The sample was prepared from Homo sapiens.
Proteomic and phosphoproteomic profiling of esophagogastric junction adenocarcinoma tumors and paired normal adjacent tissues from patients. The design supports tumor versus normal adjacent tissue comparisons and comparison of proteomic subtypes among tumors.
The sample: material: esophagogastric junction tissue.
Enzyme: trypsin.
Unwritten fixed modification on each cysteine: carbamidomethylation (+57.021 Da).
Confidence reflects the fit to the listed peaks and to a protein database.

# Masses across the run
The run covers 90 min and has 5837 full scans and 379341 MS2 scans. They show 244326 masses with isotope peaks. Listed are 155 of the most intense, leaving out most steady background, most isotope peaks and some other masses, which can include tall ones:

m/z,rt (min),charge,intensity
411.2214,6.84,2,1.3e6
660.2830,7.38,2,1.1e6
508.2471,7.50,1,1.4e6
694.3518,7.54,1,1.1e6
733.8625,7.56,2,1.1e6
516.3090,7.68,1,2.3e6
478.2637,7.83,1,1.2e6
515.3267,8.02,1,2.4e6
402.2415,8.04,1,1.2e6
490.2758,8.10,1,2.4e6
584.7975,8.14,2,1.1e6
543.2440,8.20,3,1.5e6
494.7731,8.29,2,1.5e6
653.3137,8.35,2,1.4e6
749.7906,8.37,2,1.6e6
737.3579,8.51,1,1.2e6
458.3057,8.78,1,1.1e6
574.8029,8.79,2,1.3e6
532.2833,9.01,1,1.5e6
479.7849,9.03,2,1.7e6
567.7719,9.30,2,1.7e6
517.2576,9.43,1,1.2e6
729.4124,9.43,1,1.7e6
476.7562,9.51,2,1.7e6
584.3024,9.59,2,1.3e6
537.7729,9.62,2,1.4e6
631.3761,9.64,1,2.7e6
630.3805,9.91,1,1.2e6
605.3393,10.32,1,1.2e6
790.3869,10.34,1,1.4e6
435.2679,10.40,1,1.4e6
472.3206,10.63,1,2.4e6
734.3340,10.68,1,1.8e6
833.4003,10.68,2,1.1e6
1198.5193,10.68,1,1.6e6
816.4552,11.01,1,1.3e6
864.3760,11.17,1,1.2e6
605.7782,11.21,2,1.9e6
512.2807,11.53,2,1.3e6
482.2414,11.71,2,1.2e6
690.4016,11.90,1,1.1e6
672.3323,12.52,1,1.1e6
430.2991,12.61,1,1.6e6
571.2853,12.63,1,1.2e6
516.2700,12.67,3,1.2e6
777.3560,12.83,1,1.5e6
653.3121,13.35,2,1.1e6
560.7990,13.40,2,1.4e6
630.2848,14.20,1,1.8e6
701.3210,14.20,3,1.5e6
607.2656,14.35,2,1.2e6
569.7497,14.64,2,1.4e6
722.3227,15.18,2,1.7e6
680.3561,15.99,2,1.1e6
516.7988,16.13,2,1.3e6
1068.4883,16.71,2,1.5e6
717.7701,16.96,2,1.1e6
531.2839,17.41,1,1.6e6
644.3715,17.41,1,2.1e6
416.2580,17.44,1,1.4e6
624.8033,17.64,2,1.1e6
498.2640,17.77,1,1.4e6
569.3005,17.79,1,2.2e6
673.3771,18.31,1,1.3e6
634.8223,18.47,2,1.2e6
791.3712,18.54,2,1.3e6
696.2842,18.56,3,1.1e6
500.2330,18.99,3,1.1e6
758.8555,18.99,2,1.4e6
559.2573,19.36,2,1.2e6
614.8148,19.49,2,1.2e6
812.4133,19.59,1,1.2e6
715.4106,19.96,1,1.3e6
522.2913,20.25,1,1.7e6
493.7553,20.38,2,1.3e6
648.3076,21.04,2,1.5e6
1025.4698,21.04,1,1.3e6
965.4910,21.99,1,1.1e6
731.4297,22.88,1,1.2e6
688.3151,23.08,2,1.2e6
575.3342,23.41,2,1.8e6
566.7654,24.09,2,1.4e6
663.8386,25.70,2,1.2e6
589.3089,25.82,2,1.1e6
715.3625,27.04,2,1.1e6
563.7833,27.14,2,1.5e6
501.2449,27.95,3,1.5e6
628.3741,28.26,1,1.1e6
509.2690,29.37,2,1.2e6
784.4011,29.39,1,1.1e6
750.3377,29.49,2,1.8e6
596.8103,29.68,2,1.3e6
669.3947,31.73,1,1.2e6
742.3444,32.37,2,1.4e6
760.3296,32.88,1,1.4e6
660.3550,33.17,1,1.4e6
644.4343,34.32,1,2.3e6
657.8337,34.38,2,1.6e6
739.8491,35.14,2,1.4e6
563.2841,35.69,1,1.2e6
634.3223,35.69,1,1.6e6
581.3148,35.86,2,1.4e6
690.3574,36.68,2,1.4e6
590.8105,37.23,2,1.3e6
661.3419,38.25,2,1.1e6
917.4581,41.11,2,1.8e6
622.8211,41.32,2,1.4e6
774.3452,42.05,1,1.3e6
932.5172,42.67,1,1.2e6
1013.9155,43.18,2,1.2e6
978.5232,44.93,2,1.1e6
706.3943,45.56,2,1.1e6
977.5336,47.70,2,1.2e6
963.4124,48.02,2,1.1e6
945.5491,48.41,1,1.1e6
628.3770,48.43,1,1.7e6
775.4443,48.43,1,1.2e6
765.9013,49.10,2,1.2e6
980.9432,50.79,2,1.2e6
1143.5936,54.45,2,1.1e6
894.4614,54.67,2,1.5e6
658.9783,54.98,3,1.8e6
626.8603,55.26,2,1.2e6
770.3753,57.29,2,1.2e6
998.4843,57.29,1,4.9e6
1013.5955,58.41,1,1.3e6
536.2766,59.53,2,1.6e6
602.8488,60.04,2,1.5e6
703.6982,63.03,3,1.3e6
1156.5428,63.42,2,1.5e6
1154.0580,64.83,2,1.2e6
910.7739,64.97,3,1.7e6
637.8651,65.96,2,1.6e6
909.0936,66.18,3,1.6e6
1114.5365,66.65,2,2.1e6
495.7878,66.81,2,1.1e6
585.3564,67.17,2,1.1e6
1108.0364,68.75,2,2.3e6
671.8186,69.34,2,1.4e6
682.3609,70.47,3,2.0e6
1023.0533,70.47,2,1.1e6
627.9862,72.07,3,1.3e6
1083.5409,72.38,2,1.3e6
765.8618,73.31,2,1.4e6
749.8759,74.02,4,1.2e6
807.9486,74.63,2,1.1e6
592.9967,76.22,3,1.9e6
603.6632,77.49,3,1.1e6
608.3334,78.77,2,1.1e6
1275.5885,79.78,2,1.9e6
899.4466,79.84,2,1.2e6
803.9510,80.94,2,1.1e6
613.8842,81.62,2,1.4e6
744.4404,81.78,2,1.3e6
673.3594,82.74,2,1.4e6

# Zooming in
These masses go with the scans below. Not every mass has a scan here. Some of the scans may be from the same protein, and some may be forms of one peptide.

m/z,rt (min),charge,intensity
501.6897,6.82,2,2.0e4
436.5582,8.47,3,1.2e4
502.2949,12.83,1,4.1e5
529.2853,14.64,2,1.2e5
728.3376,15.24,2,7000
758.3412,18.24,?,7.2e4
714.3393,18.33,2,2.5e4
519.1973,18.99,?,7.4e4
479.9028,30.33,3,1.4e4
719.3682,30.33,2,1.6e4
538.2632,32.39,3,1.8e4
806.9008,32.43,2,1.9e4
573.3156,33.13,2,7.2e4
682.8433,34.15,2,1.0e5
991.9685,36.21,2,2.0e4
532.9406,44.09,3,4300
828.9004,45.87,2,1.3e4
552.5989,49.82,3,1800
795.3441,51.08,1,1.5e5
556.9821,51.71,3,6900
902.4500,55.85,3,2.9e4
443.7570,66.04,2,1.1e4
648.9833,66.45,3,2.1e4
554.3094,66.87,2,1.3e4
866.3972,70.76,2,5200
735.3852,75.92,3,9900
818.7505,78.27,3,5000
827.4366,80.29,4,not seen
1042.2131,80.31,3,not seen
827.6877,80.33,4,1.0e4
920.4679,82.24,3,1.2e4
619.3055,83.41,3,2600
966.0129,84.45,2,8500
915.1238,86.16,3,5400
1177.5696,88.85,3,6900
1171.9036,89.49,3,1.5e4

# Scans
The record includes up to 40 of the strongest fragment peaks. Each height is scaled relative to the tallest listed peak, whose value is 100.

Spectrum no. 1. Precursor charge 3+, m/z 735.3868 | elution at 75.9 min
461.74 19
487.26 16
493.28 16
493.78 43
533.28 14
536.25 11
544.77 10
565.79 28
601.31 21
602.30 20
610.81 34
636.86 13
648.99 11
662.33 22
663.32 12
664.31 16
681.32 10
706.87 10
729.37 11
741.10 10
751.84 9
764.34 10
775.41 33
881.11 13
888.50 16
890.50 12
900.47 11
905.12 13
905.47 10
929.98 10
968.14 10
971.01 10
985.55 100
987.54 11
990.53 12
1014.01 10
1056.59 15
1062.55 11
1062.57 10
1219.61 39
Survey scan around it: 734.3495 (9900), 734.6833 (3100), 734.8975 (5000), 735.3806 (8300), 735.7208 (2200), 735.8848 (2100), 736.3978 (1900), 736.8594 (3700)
Possible peptides:
1) LGPQMHVNLASAPLLEQVMR, probability 90%
Peak assignments: y4 533.28, y5 662.33, y6 775.41, y7 888.50, y8 985.55, y8++ 493.28, y9 1056.59, b6 664.31, b9 990.53, b12 1219.61, b17++ 900.47, b11-H2O++ 565.79, b12-H2O++ 601.31, b14-NH3++ 706.87

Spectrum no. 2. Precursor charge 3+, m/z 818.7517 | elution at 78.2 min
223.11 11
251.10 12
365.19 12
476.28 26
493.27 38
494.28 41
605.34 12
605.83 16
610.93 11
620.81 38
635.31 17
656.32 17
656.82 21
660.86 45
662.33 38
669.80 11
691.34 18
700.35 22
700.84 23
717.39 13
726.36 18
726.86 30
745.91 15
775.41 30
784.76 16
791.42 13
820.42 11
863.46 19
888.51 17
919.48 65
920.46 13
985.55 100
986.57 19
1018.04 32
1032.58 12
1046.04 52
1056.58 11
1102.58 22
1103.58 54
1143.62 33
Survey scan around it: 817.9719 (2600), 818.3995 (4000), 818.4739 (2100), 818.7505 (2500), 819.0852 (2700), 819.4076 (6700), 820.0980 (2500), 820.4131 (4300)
Compared with scan 1, this peptide measures about 250.09 Da heavier. The peaks in common include scan 1's y5, y6, y7, y8, y8++ and y9.
Possible peptides:
1) SYLGPQMHVNLASAPLLEQVMR, probability 90%
Peak assignments: y5 662.33, y6 775.41, y7 888.51, y8 985.55, y8++ 493.27, y9 1056.58, y10 1143.62, y19++ 1046.04, y20++ 1102.58, b2 251.10, b11++ 620.81, b12++ 656.32, b13-NH3++ 691.34, b14-H2O++ 726.36, b14-NH3++ 726.86, a2 223.11, b12++ isotope 656.82

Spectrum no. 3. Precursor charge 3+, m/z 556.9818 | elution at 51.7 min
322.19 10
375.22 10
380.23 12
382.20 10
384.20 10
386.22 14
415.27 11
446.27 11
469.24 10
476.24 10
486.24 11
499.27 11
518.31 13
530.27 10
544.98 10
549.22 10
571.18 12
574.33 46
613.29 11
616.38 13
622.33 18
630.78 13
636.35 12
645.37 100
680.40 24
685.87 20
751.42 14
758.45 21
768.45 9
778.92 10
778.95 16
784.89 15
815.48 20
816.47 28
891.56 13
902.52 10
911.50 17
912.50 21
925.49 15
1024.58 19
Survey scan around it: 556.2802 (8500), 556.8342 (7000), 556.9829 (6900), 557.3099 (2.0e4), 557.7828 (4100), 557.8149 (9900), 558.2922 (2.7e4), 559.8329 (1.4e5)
Possible peptides:
1) LGKPGLGGSSGLAGAWLK, probability 90%
Peak assignments: y3 446.27, y5 574.33, y6 645.37, y7 758.45, y8 815.48, y9 902.52, y15++ 685.87, b8 680.40, b11 911.50, b12 1024.58, b9-H2O++ 375.22, int(PGLGGS) 469.24

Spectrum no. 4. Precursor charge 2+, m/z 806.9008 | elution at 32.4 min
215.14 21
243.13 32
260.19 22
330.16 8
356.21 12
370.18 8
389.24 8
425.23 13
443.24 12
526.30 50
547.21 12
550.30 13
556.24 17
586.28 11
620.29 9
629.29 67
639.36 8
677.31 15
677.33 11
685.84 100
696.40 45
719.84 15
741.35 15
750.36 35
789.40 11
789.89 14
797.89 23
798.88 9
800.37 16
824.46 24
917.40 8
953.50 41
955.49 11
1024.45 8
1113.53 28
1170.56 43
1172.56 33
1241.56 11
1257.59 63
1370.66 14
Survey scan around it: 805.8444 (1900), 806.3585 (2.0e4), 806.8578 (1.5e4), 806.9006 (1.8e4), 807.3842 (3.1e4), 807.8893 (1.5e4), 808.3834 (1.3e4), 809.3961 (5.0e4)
Possible peptides:
1) LELSGCEQGLHEIK, probability 99%
Peak assignments: y2 260.19, y3 389.24, y4 526.30, y6 696.40, y7 824.46, y8 953.50, y9 1113.53, y10 1170.56, y11 1257.59, y11++ 629.29, y12 1370.66, y12++ 685.84, y13++ 750.36, b2 243.13, b3 356.21, b4 443.24, b8 917.40, b12++ 677.31, y11-H2O++ 620.29, y12-NH3++ 677.33, y13-H2O++ 741.35, b4-H2O 425.23, a2 215.14, precursor-H2O++ 797.89

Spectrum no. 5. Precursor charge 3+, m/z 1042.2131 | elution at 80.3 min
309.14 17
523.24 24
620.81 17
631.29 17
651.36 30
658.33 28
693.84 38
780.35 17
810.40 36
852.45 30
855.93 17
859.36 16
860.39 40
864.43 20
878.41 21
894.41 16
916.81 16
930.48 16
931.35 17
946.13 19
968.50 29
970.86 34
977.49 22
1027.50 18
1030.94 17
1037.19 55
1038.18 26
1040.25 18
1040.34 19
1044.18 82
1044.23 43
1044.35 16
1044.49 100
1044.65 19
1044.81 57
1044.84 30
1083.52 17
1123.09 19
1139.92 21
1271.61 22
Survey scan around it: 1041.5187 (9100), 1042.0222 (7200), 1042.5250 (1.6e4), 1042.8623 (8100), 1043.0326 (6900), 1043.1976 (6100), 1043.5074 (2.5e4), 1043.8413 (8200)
Possible peptides:
1) VDYKPNLDLLEQQHQLIQEALIFDNK, probability 25%
2) other, probability 75%
Peak assignments: y4 523.24, y16++ 977.49, y24+++ 970.86, y16-H2O++ 968.50

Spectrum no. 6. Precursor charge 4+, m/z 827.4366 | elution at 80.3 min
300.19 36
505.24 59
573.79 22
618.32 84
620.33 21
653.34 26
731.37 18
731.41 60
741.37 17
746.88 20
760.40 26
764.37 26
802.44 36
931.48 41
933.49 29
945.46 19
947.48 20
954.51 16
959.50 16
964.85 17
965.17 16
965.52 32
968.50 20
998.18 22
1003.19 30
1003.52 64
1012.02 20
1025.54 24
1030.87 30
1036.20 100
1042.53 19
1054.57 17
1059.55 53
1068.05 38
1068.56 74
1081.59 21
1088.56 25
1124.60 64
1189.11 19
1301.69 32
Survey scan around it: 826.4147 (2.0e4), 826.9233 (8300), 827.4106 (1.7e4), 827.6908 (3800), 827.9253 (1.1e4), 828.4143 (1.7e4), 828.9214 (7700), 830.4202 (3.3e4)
Possible peptides:
1) SIVDYKPNLDLLEQQHQLIQEALIFD[-18.0106]NK, probability 35%
2) other, probability 65%
Peak assignments: y4 505.24, y5 618.32, y6 731.41, y7 802.44, y8 931.48, y9 1059.55, y16++ 968.50, y18++ 1081.59, y24+++ 964.85, y25+++ 1003.19, y26+++ 1036.20, b3 300.19, b16++ 947.48, b18++ 1068.05, b19++ 1124.60, y9-NH3 1042.53, y16-H2O++ 959.50, y25+++ isotope 1003.52, b18++ isotope 1068.56

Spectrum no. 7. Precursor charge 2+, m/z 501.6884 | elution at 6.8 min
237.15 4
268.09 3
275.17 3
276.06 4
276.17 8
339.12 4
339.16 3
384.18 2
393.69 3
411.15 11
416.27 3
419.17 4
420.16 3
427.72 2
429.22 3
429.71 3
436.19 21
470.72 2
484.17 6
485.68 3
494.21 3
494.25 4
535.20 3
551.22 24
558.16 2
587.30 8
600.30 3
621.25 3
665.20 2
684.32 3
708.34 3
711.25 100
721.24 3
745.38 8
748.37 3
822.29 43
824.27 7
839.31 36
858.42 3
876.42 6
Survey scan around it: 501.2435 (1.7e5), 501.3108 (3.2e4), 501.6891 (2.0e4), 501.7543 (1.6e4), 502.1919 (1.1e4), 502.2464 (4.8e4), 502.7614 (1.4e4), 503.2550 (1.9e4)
Possible peptides:
1) YQCDCTR, probability 99%
Peak assignments: y2 276.17, y3 436.19, y4 551.22, y5 711.25, y6 839.31, y6++ 420.16, y3-NH3 419.17, y6-NH3 822.29, y6-H2O++ 411.15

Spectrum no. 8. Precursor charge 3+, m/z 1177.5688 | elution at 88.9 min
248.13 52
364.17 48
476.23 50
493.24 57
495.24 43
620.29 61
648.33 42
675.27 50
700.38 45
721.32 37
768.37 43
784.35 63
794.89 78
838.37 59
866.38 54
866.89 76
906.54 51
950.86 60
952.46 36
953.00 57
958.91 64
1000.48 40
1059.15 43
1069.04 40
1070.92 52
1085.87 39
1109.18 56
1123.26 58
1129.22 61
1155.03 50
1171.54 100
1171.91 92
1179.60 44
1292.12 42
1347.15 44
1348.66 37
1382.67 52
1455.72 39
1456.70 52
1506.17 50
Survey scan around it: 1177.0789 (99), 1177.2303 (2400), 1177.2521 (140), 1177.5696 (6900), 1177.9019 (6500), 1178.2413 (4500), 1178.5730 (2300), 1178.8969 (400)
Possible peptides:
1) FQSSAVM[+15.9949]ALQ[+0.9840]EASEAYLVGLFEDTNLCAIHAK, probability 30%
2) FQSSAVM[+15.9949]ALQEASEAYLVGLFEDTNLCAIHAK with an M+1 precursor, probability 10%
3) FQSSAVM[+15.9949]ALQEASEAYLVGLFEDTN[+0.9840]LCAIHAK, probability 10%
4) other, probability 50%
Peak assignments (first sequence): y14++ 794.89, y24++ 1347.15, y25++ 1382.67, b6 620.29, b8 838.37, precursor-H2O+++ 1171.54

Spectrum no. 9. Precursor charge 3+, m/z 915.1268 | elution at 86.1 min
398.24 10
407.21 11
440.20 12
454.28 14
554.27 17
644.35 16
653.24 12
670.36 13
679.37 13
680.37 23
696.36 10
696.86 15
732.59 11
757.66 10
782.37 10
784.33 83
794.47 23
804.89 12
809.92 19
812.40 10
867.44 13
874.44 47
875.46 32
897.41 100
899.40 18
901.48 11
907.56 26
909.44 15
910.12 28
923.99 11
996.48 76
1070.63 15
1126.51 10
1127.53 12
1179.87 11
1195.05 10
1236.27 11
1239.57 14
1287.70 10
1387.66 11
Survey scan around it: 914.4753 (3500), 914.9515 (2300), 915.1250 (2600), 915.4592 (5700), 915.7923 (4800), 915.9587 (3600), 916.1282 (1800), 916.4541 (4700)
Possible peptides:
1) LLKPAEAALYTDAFNEVIDDFMTR, probability 99%
Peak assignments: y3 407.21, y4 554.27, y6 784.33, y7 897.41, y8 996.48, y10 1239.57, y21++ 1195.05, b8 794.47, b9 907.56, b9++ 454.28, b10 1070.63, b13++ 679.37, b15++ 809.92, b16++ 874.44, b17++ 923.99, y7-H2O++ 440.20, b13-H2O++ 670.36, precursor-NH3+++ 909.44

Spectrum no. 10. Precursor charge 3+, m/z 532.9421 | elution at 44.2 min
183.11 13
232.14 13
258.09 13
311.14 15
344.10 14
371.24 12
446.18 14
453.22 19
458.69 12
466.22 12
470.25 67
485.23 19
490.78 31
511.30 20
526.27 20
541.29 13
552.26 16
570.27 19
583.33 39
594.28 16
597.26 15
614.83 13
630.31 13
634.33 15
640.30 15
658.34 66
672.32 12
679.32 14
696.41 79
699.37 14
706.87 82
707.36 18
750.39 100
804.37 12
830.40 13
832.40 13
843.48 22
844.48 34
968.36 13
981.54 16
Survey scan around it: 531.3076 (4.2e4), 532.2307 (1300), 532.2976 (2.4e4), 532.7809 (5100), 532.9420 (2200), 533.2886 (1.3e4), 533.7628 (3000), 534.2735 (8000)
Possible peptides:
1) PSPSFTHFLLTHGR, probability 99%
Peak assignments: y2 232.14, y4 470.25, y5 583.33, y6 696.41, y7 843.48, y8++ 490.78, y9++ 541.29, y11++ 658.34, y12++ 706.87, y13++ 750.39, b11++ 614.83, y4-NH3 453.22, int(HFLL) 511.30, int(PSFTH) 570.27

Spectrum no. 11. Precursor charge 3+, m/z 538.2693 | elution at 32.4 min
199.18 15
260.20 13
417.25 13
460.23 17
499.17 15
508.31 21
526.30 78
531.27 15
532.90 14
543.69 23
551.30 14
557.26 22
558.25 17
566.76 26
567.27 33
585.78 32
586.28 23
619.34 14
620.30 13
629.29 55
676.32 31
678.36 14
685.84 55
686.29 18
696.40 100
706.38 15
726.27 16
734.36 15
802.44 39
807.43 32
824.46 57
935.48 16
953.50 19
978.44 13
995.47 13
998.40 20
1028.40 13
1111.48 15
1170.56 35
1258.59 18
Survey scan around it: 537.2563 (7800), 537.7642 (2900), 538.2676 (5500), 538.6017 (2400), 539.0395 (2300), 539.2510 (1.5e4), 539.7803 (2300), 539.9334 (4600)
The same neutral mass as scan 4, at another charge and at about the same time. Recurring here: that scan's y2, y4, y6, y7, y8, y10, y11++ and y12++.
Possible peptides:
1) LELSGCEQGLHEIK, probability 99%
Peak assignments: y2 260.20, y4 526.30, y6 696.40, y7 824.46, y8 953.50, y10 1170.56, y10++ 585.78, y11++ 629.29, y12++ 685.84, y7-NH3 807.43, y8-H2O 935.48, y11-H2O++ 620.30

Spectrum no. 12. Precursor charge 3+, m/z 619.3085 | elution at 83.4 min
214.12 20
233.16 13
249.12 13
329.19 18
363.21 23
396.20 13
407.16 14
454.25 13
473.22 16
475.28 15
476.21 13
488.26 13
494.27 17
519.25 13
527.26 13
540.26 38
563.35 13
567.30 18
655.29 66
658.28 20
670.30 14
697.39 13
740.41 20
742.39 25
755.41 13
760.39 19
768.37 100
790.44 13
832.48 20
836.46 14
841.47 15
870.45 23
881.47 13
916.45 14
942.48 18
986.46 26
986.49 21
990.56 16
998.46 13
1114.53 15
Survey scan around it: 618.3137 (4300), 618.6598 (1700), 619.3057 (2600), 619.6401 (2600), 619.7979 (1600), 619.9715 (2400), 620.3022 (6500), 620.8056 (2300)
Possible peptides:
1) HSGLVTFQAFIDFMSR, probability 90%
Peak assignments: y4 540.26, y5 655.29, y6 768.37, y8 986.49, y9 1114.53, b5 494.27, b7 742.39, b8 870.45

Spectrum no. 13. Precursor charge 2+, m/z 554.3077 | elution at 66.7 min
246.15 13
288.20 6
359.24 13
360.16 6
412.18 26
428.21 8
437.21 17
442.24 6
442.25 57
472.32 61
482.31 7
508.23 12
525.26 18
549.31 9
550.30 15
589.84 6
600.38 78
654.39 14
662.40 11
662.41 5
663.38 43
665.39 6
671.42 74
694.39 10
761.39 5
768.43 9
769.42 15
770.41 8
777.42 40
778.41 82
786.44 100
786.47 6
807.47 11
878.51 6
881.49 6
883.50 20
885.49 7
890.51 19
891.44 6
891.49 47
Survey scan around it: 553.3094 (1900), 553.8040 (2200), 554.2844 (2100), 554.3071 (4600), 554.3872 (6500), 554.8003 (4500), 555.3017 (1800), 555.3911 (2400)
Possible peptides:
1) [-17.0265]-QLPDAQLLAR, probability 99%
Peak assignments: y2 246.15, y3 359.24, y4 472.32, y5 600.38, y6 671.42, y7 786.44, y8 883.50, y8++ 442.25, b4 437.21, b5 508.23, y6-NH3 654.39, y7-H2O 768.43, y7-NH3 769.42, int(PDAQ) 412.18, int(DAQL) 428.21, int(PDAQL) 525.26

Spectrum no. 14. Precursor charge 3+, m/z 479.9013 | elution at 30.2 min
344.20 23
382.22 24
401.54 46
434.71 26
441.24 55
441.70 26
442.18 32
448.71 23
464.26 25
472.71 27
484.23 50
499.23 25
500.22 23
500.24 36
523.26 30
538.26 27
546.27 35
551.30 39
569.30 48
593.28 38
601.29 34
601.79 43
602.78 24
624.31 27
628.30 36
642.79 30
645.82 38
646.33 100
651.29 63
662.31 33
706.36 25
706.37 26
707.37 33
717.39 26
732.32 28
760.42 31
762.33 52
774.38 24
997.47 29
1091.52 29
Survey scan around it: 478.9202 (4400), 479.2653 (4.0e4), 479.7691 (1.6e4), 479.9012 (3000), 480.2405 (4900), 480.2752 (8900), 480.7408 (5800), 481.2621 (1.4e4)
Possible peptides:
1) FAQHFTHQFFK, probability 99%
Peak assignments: y3 441.24, y4 569.30, y5 706.37, y8 1091.52, y8++ 546.27, y10++ 645.82, b4 484.23, b8 997.47, b8++ 499.23, y4-H2O 551.30, y9-H2O++ 601.29, y9-NH3++ 601.79

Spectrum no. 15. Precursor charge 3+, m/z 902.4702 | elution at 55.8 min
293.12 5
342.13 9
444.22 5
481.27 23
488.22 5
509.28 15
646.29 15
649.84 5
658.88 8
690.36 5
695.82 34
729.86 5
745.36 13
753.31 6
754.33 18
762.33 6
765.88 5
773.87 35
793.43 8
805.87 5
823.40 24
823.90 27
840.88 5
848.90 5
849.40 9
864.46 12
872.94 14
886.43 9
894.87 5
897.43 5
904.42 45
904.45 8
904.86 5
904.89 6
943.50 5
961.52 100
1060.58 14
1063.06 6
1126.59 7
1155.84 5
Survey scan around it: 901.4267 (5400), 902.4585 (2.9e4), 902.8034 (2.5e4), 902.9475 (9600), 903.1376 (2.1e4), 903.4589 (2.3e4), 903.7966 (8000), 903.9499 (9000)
Possible peptides:
1) DPEIQEALHEEVVGVVPAGQVPQHK, probability 90%
Peak assignments: y4 509.28, y7 793.43, y8 864.46, y9 961.52, y9++ 481.27, y10 1060.58, b3 342.13, b11++ 646.29, b12++ 695.82, b13++ 745.36, b14++ 773.87, b15++ 823.40, b16++ 872.94, b15++ isotope 823.90

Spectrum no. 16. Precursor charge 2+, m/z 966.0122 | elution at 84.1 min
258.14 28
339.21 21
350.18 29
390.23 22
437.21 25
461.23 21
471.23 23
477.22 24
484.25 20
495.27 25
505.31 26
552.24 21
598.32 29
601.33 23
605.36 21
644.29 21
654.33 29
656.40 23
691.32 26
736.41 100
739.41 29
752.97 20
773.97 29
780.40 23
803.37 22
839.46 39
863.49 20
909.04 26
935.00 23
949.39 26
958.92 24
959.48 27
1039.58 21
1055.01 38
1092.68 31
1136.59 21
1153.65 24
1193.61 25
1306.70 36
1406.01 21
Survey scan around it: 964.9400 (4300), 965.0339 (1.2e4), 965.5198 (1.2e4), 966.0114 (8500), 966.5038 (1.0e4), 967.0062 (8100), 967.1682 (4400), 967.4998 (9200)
Possible peptides:
1) SIGLMFQNSLYATFLPK with an M+1 precursor, probability 65%
2) other, probability 35%
Peak assignments: y5 605.36, y7 839.46, y9 1039.58, y10 1153.65, y13++ 780.40, b3 258.14, y10-NH3 1136.59, b5-H2O 484.25

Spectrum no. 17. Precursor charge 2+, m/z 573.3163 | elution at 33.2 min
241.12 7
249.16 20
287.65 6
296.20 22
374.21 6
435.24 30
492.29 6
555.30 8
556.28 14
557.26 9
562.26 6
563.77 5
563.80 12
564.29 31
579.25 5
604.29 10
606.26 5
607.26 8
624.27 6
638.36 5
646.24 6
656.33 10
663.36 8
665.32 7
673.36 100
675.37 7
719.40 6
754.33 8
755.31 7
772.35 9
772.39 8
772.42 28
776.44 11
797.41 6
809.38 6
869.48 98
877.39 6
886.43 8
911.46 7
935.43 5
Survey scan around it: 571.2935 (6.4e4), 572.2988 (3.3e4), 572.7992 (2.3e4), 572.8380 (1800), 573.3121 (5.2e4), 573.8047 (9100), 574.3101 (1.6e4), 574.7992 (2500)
Possible peptides:
1) LYPVVPTNSR, probability 90%
Peak assignments: y5++ 287.65, y6 673.36, y7 772.42, y8 869.48, y8++ 435.24, b3 374.21, y5-H2O 556.28, y5-NH3 557.26, y6-NH3 656.33, a2 249.16, int(PVV) 296.20

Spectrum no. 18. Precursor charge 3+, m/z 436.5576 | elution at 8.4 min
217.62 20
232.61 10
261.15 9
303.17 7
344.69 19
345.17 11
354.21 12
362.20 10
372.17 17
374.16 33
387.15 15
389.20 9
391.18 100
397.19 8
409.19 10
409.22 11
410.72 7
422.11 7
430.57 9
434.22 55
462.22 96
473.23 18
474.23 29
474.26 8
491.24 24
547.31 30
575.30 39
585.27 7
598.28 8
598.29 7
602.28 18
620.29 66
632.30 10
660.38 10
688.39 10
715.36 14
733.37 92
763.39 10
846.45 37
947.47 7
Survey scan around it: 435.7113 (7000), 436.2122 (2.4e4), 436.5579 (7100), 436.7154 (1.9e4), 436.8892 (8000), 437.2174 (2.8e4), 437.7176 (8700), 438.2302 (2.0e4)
Possible peptides:
1) RD[-18.0106]HALLEEQSK, probability 85%
2) other, probability 15%
Peak assignments: y3 362.20, y4 491.24, y5 620.29, y6 733.37, y7 846.45, b3 391.18, b4 462.22, b5 575.30, b6 688.39, b6++ 344.69, b7++ 409.22, y3-NH3 345.17, y4-H2O 473.23, y5-H2O 602.28, y6-H2O 715.36, b3-NH3 374.16, a4 434.22, a5 547.31, int(EEQ) 387.15

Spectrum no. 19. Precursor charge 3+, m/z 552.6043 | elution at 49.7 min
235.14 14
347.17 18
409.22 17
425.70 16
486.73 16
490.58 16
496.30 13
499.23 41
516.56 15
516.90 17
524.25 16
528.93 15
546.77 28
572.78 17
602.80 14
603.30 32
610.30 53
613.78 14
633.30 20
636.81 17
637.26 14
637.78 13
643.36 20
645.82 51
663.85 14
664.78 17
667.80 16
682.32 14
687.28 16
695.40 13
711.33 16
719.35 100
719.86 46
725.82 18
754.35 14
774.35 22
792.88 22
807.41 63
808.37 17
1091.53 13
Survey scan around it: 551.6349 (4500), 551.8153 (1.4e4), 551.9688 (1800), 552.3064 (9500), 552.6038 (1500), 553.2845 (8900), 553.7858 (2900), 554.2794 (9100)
Possible peptides:
1) AFFAQHFTHQFFK, probability 99%
Peak assignments: y6 807.41, y8 1091.53, y9++ 610.30, y10++ 645.82, y11++ 719.35, y12++ 792.88, y12+++ 528.93, y10-H2O++ 636.81, int(FAQ) 347.17

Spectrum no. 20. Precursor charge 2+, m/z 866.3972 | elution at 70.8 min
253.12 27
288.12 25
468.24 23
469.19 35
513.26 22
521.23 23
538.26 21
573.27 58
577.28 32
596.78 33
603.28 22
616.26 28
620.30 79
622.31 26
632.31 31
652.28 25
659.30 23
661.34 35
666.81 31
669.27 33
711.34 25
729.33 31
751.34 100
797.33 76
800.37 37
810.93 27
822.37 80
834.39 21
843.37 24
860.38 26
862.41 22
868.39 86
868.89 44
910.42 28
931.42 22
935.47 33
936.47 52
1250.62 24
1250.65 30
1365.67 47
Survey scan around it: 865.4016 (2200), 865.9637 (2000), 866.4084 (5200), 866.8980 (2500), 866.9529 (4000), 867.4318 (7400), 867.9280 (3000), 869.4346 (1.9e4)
Possible peptides:
1) FQSSAVMALQEASEAY, probability 99%
Peak assignments: y2 253.12, y4 469.19, y6 669.27, y7 797.33, y8 910.42, b5 521.23, b6 620.30, b7 751.34, b8 822.37, b9 935.47, b6-NH3 603.28, int(EAS) 288.12

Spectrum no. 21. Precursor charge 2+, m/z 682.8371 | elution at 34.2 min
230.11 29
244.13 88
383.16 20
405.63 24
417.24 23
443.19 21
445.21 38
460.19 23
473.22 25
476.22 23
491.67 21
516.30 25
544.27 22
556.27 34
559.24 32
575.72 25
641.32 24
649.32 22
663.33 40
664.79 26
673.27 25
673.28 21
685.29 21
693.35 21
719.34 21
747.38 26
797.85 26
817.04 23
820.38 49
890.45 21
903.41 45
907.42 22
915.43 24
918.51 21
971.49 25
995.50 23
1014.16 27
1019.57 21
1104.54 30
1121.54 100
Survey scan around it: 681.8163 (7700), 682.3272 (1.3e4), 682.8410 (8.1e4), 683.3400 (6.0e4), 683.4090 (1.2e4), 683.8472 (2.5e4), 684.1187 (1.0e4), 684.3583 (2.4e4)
Possible peptides:
1) LSGSNPYTTVTPQ, probability 65%
2) other, probability 35%
Peak assignments: y2 244.13, b6 556.27, b7 719.34, b8 820.38, b11 1121.54, b9-H2O 903.41, int(PYTTVT) 663.33

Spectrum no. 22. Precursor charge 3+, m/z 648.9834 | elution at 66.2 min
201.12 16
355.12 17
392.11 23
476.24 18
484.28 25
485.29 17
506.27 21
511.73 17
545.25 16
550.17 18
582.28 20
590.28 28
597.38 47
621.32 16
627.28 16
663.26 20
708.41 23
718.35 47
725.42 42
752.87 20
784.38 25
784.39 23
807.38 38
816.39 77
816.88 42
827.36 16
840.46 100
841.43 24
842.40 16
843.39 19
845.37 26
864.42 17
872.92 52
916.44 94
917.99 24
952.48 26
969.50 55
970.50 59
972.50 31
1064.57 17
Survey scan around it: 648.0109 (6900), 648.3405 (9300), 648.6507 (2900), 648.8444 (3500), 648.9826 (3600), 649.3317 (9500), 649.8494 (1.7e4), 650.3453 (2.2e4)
Possible peptides:
1) ISIEM[+15.9949]N[+0.9840]GTLEDQLSHLK, probability 95%
Peak assignments: y4 484.28, y5 597.38, y6 725.42, y7 840.46, y8 969.50, y14++ 816.39, y15++ 872.92, y15+++ 582.28, y16++ 916.44, b2 201.12, b5 590.28, b15++ 843.39, y6-NH3 708.41, y8-NH3 952.48, y8-H2O++ 476.24, y9-H2O 1064.57, y14-H2O++ 807.38, y15-NH3++ 864.42, b8-H2O 845.37, int(EM[+15.9949]N[+0.9840]) 392.11, y8 isotope 970.50

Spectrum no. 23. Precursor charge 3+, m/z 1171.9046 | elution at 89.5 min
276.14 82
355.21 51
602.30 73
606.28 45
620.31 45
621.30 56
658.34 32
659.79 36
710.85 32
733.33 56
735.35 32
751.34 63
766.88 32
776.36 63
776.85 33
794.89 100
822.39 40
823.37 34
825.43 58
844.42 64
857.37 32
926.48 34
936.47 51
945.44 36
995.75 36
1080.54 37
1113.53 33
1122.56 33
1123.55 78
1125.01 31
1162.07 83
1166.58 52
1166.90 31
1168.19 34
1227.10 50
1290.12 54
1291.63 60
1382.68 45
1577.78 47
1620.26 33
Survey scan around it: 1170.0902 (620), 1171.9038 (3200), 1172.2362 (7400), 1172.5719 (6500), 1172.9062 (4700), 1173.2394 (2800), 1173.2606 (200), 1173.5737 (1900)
Possible peptides:
1) FQSSAVMALQEASEAYLVGLFEDTNLCAIHAK, probability 90%
Peak assignments: y3 355.21, y8 926.48, y14++ 794.89, y15++ 844.42, y23++ 1290.12, b2 276.14, b6 620.31, b7 751.34, b8 822.39, b6-H2O 602.30, b7-H2O 733.33

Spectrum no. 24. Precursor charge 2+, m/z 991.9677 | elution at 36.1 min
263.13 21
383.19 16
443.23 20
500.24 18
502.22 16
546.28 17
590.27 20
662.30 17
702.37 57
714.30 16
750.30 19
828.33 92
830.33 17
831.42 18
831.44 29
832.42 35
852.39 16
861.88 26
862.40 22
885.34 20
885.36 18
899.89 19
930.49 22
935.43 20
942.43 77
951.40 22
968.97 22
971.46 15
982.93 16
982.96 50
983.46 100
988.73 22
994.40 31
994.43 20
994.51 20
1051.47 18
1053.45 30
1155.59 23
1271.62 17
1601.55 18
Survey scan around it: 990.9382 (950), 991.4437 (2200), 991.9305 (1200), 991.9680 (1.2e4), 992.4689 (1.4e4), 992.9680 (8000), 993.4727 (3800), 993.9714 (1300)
Possible peptides:
1) VPDASQDDGPAVERPSTEL, probability 99%
Peak assignments: y5 546.28, y6 702.37, y7 831.42, y8 930.49, y11 1155.59, y18++ 942.43, b4 383.19, b8 828.33, b9 885.36, b11 1053.45, b17++ 861.88, precursor-H2O++ 982.96, precursor-NH3++ 983.46

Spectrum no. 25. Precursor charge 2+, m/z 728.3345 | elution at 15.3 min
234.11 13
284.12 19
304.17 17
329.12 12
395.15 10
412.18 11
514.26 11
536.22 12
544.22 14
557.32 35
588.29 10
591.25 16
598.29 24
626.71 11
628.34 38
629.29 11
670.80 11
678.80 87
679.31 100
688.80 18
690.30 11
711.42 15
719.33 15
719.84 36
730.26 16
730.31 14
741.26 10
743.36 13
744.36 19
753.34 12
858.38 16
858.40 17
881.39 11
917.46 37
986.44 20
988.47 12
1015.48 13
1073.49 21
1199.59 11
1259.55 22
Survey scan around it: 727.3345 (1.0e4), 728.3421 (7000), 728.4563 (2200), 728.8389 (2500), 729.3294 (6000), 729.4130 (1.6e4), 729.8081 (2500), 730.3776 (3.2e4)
Possible peptides:
1) VPDASQDDGPAVER, probability 99%
Peak assignments: y2 304.17, y6 628.34, y7 743.36, y8 858.40, y9 986.44, y10 1073.49, y12 1259.55, y13++ 678.80, b6 598.29, precursor-H2O++ 719.33, precursor-NH3++ 719.84, y13++ isotope 679.31

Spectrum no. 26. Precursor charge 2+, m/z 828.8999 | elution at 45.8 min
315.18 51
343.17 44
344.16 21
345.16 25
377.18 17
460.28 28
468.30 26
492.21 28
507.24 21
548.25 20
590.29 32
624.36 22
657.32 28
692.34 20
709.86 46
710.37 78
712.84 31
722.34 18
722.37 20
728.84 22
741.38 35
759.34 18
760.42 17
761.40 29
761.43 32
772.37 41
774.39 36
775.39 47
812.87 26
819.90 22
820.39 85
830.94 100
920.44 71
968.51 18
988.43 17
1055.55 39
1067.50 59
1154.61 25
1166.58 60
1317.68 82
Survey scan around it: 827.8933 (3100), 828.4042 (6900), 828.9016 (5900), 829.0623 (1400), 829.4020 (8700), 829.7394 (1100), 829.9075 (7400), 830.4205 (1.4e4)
Possible peptides:
1) NTQFVFCHYVVSR, probability 99%
Peak assignments: y4 460.28, y6 760.42, y7 920.44, y8 1067.50, y9 1166.58, y10++ 657.32, b3 344.16, b5 590.29, y11-NH3++ 712.84, precursor-H2O++ 819.90, precursor-NH3++ 820.39, int(TQF) 377.18

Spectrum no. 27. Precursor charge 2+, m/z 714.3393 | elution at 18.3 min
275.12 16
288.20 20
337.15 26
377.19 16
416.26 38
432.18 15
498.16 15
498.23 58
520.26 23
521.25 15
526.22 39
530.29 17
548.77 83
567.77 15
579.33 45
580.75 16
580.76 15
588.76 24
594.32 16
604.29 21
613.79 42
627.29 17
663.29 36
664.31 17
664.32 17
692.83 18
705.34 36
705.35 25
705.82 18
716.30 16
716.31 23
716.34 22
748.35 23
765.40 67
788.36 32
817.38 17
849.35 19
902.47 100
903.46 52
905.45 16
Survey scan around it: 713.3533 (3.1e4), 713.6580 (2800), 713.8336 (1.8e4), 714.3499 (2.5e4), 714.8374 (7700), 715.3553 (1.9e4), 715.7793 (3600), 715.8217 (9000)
Possible peptides:
1) TTEGHHWYQLR, probability 99%
Peak assignments: y2 288.20, y3 416.26, y4 579.33, y5 765.40, y6 902.47, y7++ 520.26, y8++ 548.77, b5 526.22, b6 663.29, b7 849.35, b10++ 627.29, y9-H2O++ 604.29, a5 498.23, precursor-H2O++ 705.34, precursor-NH3++ 705.82, int(HH) 275.12

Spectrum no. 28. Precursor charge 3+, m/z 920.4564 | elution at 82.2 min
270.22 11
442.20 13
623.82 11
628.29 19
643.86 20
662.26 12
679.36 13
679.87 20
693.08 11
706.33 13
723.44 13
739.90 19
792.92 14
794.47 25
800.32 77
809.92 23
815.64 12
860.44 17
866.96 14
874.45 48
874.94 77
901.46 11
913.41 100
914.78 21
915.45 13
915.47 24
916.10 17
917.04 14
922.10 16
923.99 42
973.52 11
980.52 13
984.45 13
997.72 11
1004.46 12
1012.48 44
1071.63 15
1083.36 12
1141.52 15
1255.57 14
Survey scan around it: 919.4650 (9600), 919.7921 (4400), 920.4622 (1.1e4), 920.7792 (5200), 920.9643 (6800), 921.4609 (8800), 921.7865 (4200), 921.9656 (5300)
Relative to scan 9, the neutral mass is about 15.99 Da heavier. Recurring here: scan 9's b8, b13++, b15++, b16++ and b17++. Shifted by that mass: that scan's y6 to 800.32, y7 to 913.41, y8 to 1012.48, y10 to 1255.57.
Possible peptides:
1) LLKPAEAALYTDAFNEVIDDFM[+15.9949]TR, probability 90%
Peak assignments: y6 800.32, y7 913.41, y8 1012.48, y9 1141.52, y10 1255.57, y10++ 628.29, b7 723.44, b8 794.47, b12++ 643.86, b13++ 679.36, b15++ 809.92, b16++ 874.45, b17++ 923.99, b18++ 980.52, b17-NH3++ 915.47, precursor-NH3+++ 914.78, b16++ isotope 874.94

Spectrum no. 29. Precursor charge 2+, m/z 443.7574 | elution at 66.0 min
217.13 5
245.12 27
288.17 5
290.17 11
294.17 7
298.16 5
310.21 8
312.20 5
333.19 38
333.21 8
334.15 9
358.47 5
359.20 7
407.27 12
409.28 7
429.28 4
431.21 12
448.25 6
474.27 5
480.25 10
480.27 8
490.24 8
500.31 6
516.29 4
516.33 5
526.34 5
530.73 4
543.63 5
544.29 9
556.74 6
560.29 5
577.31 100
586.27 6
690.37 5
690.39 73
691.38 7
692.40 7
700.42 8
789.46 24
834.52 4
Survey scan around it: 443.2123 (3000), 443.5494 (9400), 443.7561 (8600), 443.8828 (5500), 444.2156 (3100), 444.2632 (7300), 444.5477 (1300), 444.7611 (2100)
Possible peptides:
1) PVLPFWK, probability 99%
Peak assignments: y2 333.19, y4 577.31, y5 690.39, y6 789.46, b3 310.21, b4 407.27, int(FW) 334.15, int(LPFW) 544.29

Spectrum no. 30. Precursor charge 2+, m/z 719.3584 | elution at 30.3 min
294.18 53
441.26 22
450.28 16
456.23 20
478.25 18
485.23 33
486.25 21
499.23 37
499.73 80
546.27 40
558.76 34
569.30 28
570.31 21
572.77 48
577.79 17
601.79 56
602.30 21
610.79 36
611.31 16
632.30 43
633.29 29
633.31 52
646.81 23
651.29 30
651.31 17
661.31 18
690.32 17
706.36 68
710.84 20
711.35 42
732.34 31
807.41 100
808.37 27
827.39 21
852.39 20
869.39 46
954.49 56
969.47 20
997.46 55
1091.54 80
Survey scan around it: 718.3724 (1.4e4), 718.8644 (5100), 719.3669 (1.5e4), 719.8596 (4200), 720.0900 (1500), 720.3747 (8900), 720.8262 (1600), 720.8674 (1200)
The same neutral mass as scan 14, in a different charge state and at about the same time. Recurring here: that scan's b8, b8++, y4, y5, y8 and y8++.
Possible peptides:
1) FAQHFTHQFFK, probability 99%
Peak assignments: y2 294.18, y3 441.26, y4 569.30, y5 706.36, y6 807.41, y7 954.49, y8 1091.54, y8++ 546.27, b6 732.34, b7 869.39, b8 997.46, b8++ 499.23, b9++ 572.77, y9-NH3++ 601.79, b7-NH3 852.39, a8 969.47, precursor-NH3++ 710.84

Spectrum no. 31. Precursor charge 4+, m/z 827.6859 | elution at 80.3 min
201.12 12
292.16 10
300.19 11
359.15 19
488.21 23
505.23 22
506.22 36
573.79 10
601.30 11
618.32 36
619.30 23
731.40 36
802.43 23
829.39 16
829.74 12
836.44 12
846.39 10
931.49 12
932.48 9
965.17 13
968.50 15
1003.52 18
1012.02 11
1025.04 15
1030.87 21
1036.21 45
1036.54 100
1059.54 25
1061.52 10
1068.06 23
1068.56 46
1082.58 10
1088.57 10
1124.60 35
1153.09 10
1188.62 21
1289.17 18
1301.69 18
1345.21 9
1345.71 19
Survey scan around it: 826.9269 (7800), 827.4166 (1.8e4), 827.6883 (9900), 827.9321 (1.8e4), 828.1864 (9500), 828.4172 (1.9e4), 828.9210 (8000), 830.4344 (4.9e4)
Possible peptides:
1) SIVDYKPNLDLLEQQHQLIQEALIFDN[-17.0265]K, probability 30%
2) other, probability 70%
Peak assignments: y3 359.15, y4 506.22, y5 619.30, y8 932.48, y22++ 1301.69, y24+++ 965.17, y25+++ 1003.52, y26+++ 1036.54, b2 201.12, b3 300.19, b18++ 1068.06, b19++ 1124.60, b20++ 1188.62, b23++ 1345.21, y4-H2O 488.21, y5-H2O 601.30, b18-NH3++ 1059.54, int(YK) 292.16, b18++ isotope 1068.56, b23++ isotope 1345.71

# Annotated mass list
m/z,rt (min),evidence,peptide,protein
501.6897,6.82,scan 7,YQCDCTR,PTGS1
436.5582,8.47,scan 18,RD[-18.0106]HALLEEQSK,ACTN4
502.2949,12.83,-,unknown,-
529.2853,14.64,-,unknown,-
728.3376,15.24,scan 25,VPDASQDDGPAVER,PTGS1
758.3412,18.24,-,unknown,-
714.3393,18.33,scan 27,TTEGHHWYQLR,CYP27A1
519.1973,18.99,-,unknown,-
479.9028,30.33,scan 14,FAQHFTHQFFK,PTGS1 (or a close relative)
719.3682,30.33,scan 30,FAQHFTHQFFK,PTGS1 (or a close relative)
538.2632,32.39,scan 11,LELSGCEQGLHEIK,MGMT
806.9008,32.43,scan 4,LELSGCEQGLHEIK,MGMT
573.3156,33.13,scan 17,LYPVVPTNSR,CYP27A1
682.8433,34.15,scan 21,LSGSNPYTTVTPQ (uncertain),"ACTN4, if the peptide is right"
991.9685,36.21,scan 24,VPDASQDDGPAVERPSTEL,PTGS1
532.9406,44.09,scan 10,PSPSFTHFLLTHGR,PTGS1
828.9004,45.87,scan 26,NTQFVFCHYVVSR,CYP27A1
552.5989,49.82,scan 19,AFFAQHFTHQFFK,PTGS1 (or a close relative)
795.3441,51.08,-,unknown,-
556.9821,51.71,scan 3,LGKPGLGGSSGLAGAWLK,MGMT
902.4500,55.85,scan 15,DPEIQEALHEEVVGVVPAGQVPQHK,CYP27A1
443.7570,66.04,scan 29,PVLPFWK,CYP27A1
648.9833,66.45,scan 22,ISIEM[+15.9949]N[+0.9840]GTLEDQLSHLK,ACTN4
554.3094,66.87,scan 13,[-17.0265]-QLPDAQLLAR,PTGS1
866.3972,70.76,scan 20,FQSSAVMALQEASEAY,H3C15
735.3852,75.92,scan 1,LGPQMHVNLASAPLLEQVMR,CYP27A1
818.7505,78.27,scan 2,SYLGPQMHVNLASAPLLEQVMR,CYP27A1
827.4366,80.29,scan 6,SIVDYKPNLDLLEQQHQLIQEALIFD[-18.0106]NK (only a guess),"ACTN4, if the peptide is right"
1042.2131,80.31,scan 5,VDYKPNLDLLEQQHQLIQEALIFDNK (only a guess),"ACTN4, if the peptide is right"
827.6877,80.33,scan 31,SIVDYKPNLDLLEQQHQLIQEALIFDN[-17.0265]K (only a guess),"ACTN4, if the peptide is right"
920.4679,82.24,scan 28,LLKPAEAALYTDAFNEVIDDFM[+15.9949]TR,CYP27A1
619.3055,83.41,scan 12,HSGLVTFQAFIDFMSR,ACTN4
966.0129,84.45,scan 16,SIGLMFQNSLYATFLPK with an M+1 precursor (uncertain),"CYP27A1, if the peptide is right"
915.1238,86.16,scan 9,LLKPAEAALYTDAFNEVIDDFMTR,CYP27A1
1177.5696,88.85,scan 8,FQSSAVM[+15.9949]ALQ[+0.9840]EASEAYLVGLFEDTNLCAIHAK (only a guess),"H3C15, if the peptide is right"
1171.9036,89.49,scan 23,FQSSAVMALQEASEAYLVGLFEDTNLCAIHAK,H3C15

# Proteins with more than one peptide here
- Scans 1, 2, 9, 15, 17, 26, 27, 28 and 29: 8 peptides of Sterol 26-hydroxylase, mitochondrial (CYP27A1, Q02318). These scans cover residues 98-119, 148-158, 165-188, 263-269, 354-378, 396-405 and 421-433 of its 531 residues. Scan 16 may belong here too.
- Scans 3, 4 and 11: 2 peptides of Methylated-DNA--protein-cysteine methyltransferase (MGMT, P16455). These scans cover residues 19-32 and 176-193 of its 207 residues.
- Scans 7, 10, 13, 14, 19, 24, 25 and 30: 7 peptides of Prostaglandin G/H synthase 1 (PTGS1, P23219). These scans cover residues 54-60, 83-96, 169-178, 198-210 and 581-599 of its 599 residues. 2 of the peptides could also come from a close relative.
- Scans 12, 18 and 22: 3 peptides of Alpha-actinin-4 (ACTN4, O43707). These scans cover residues 633-643, 675-691 and 822-837 of its 911 residues. Scans 5, 6, 21 and 31 may belong here too.
- Scans 20 and 23: 2 peptides of Histone H3.2 (H3C15, Q71DI3). These scans cover residues 85-116 of its 136 residues. Scan 8 may belong here too.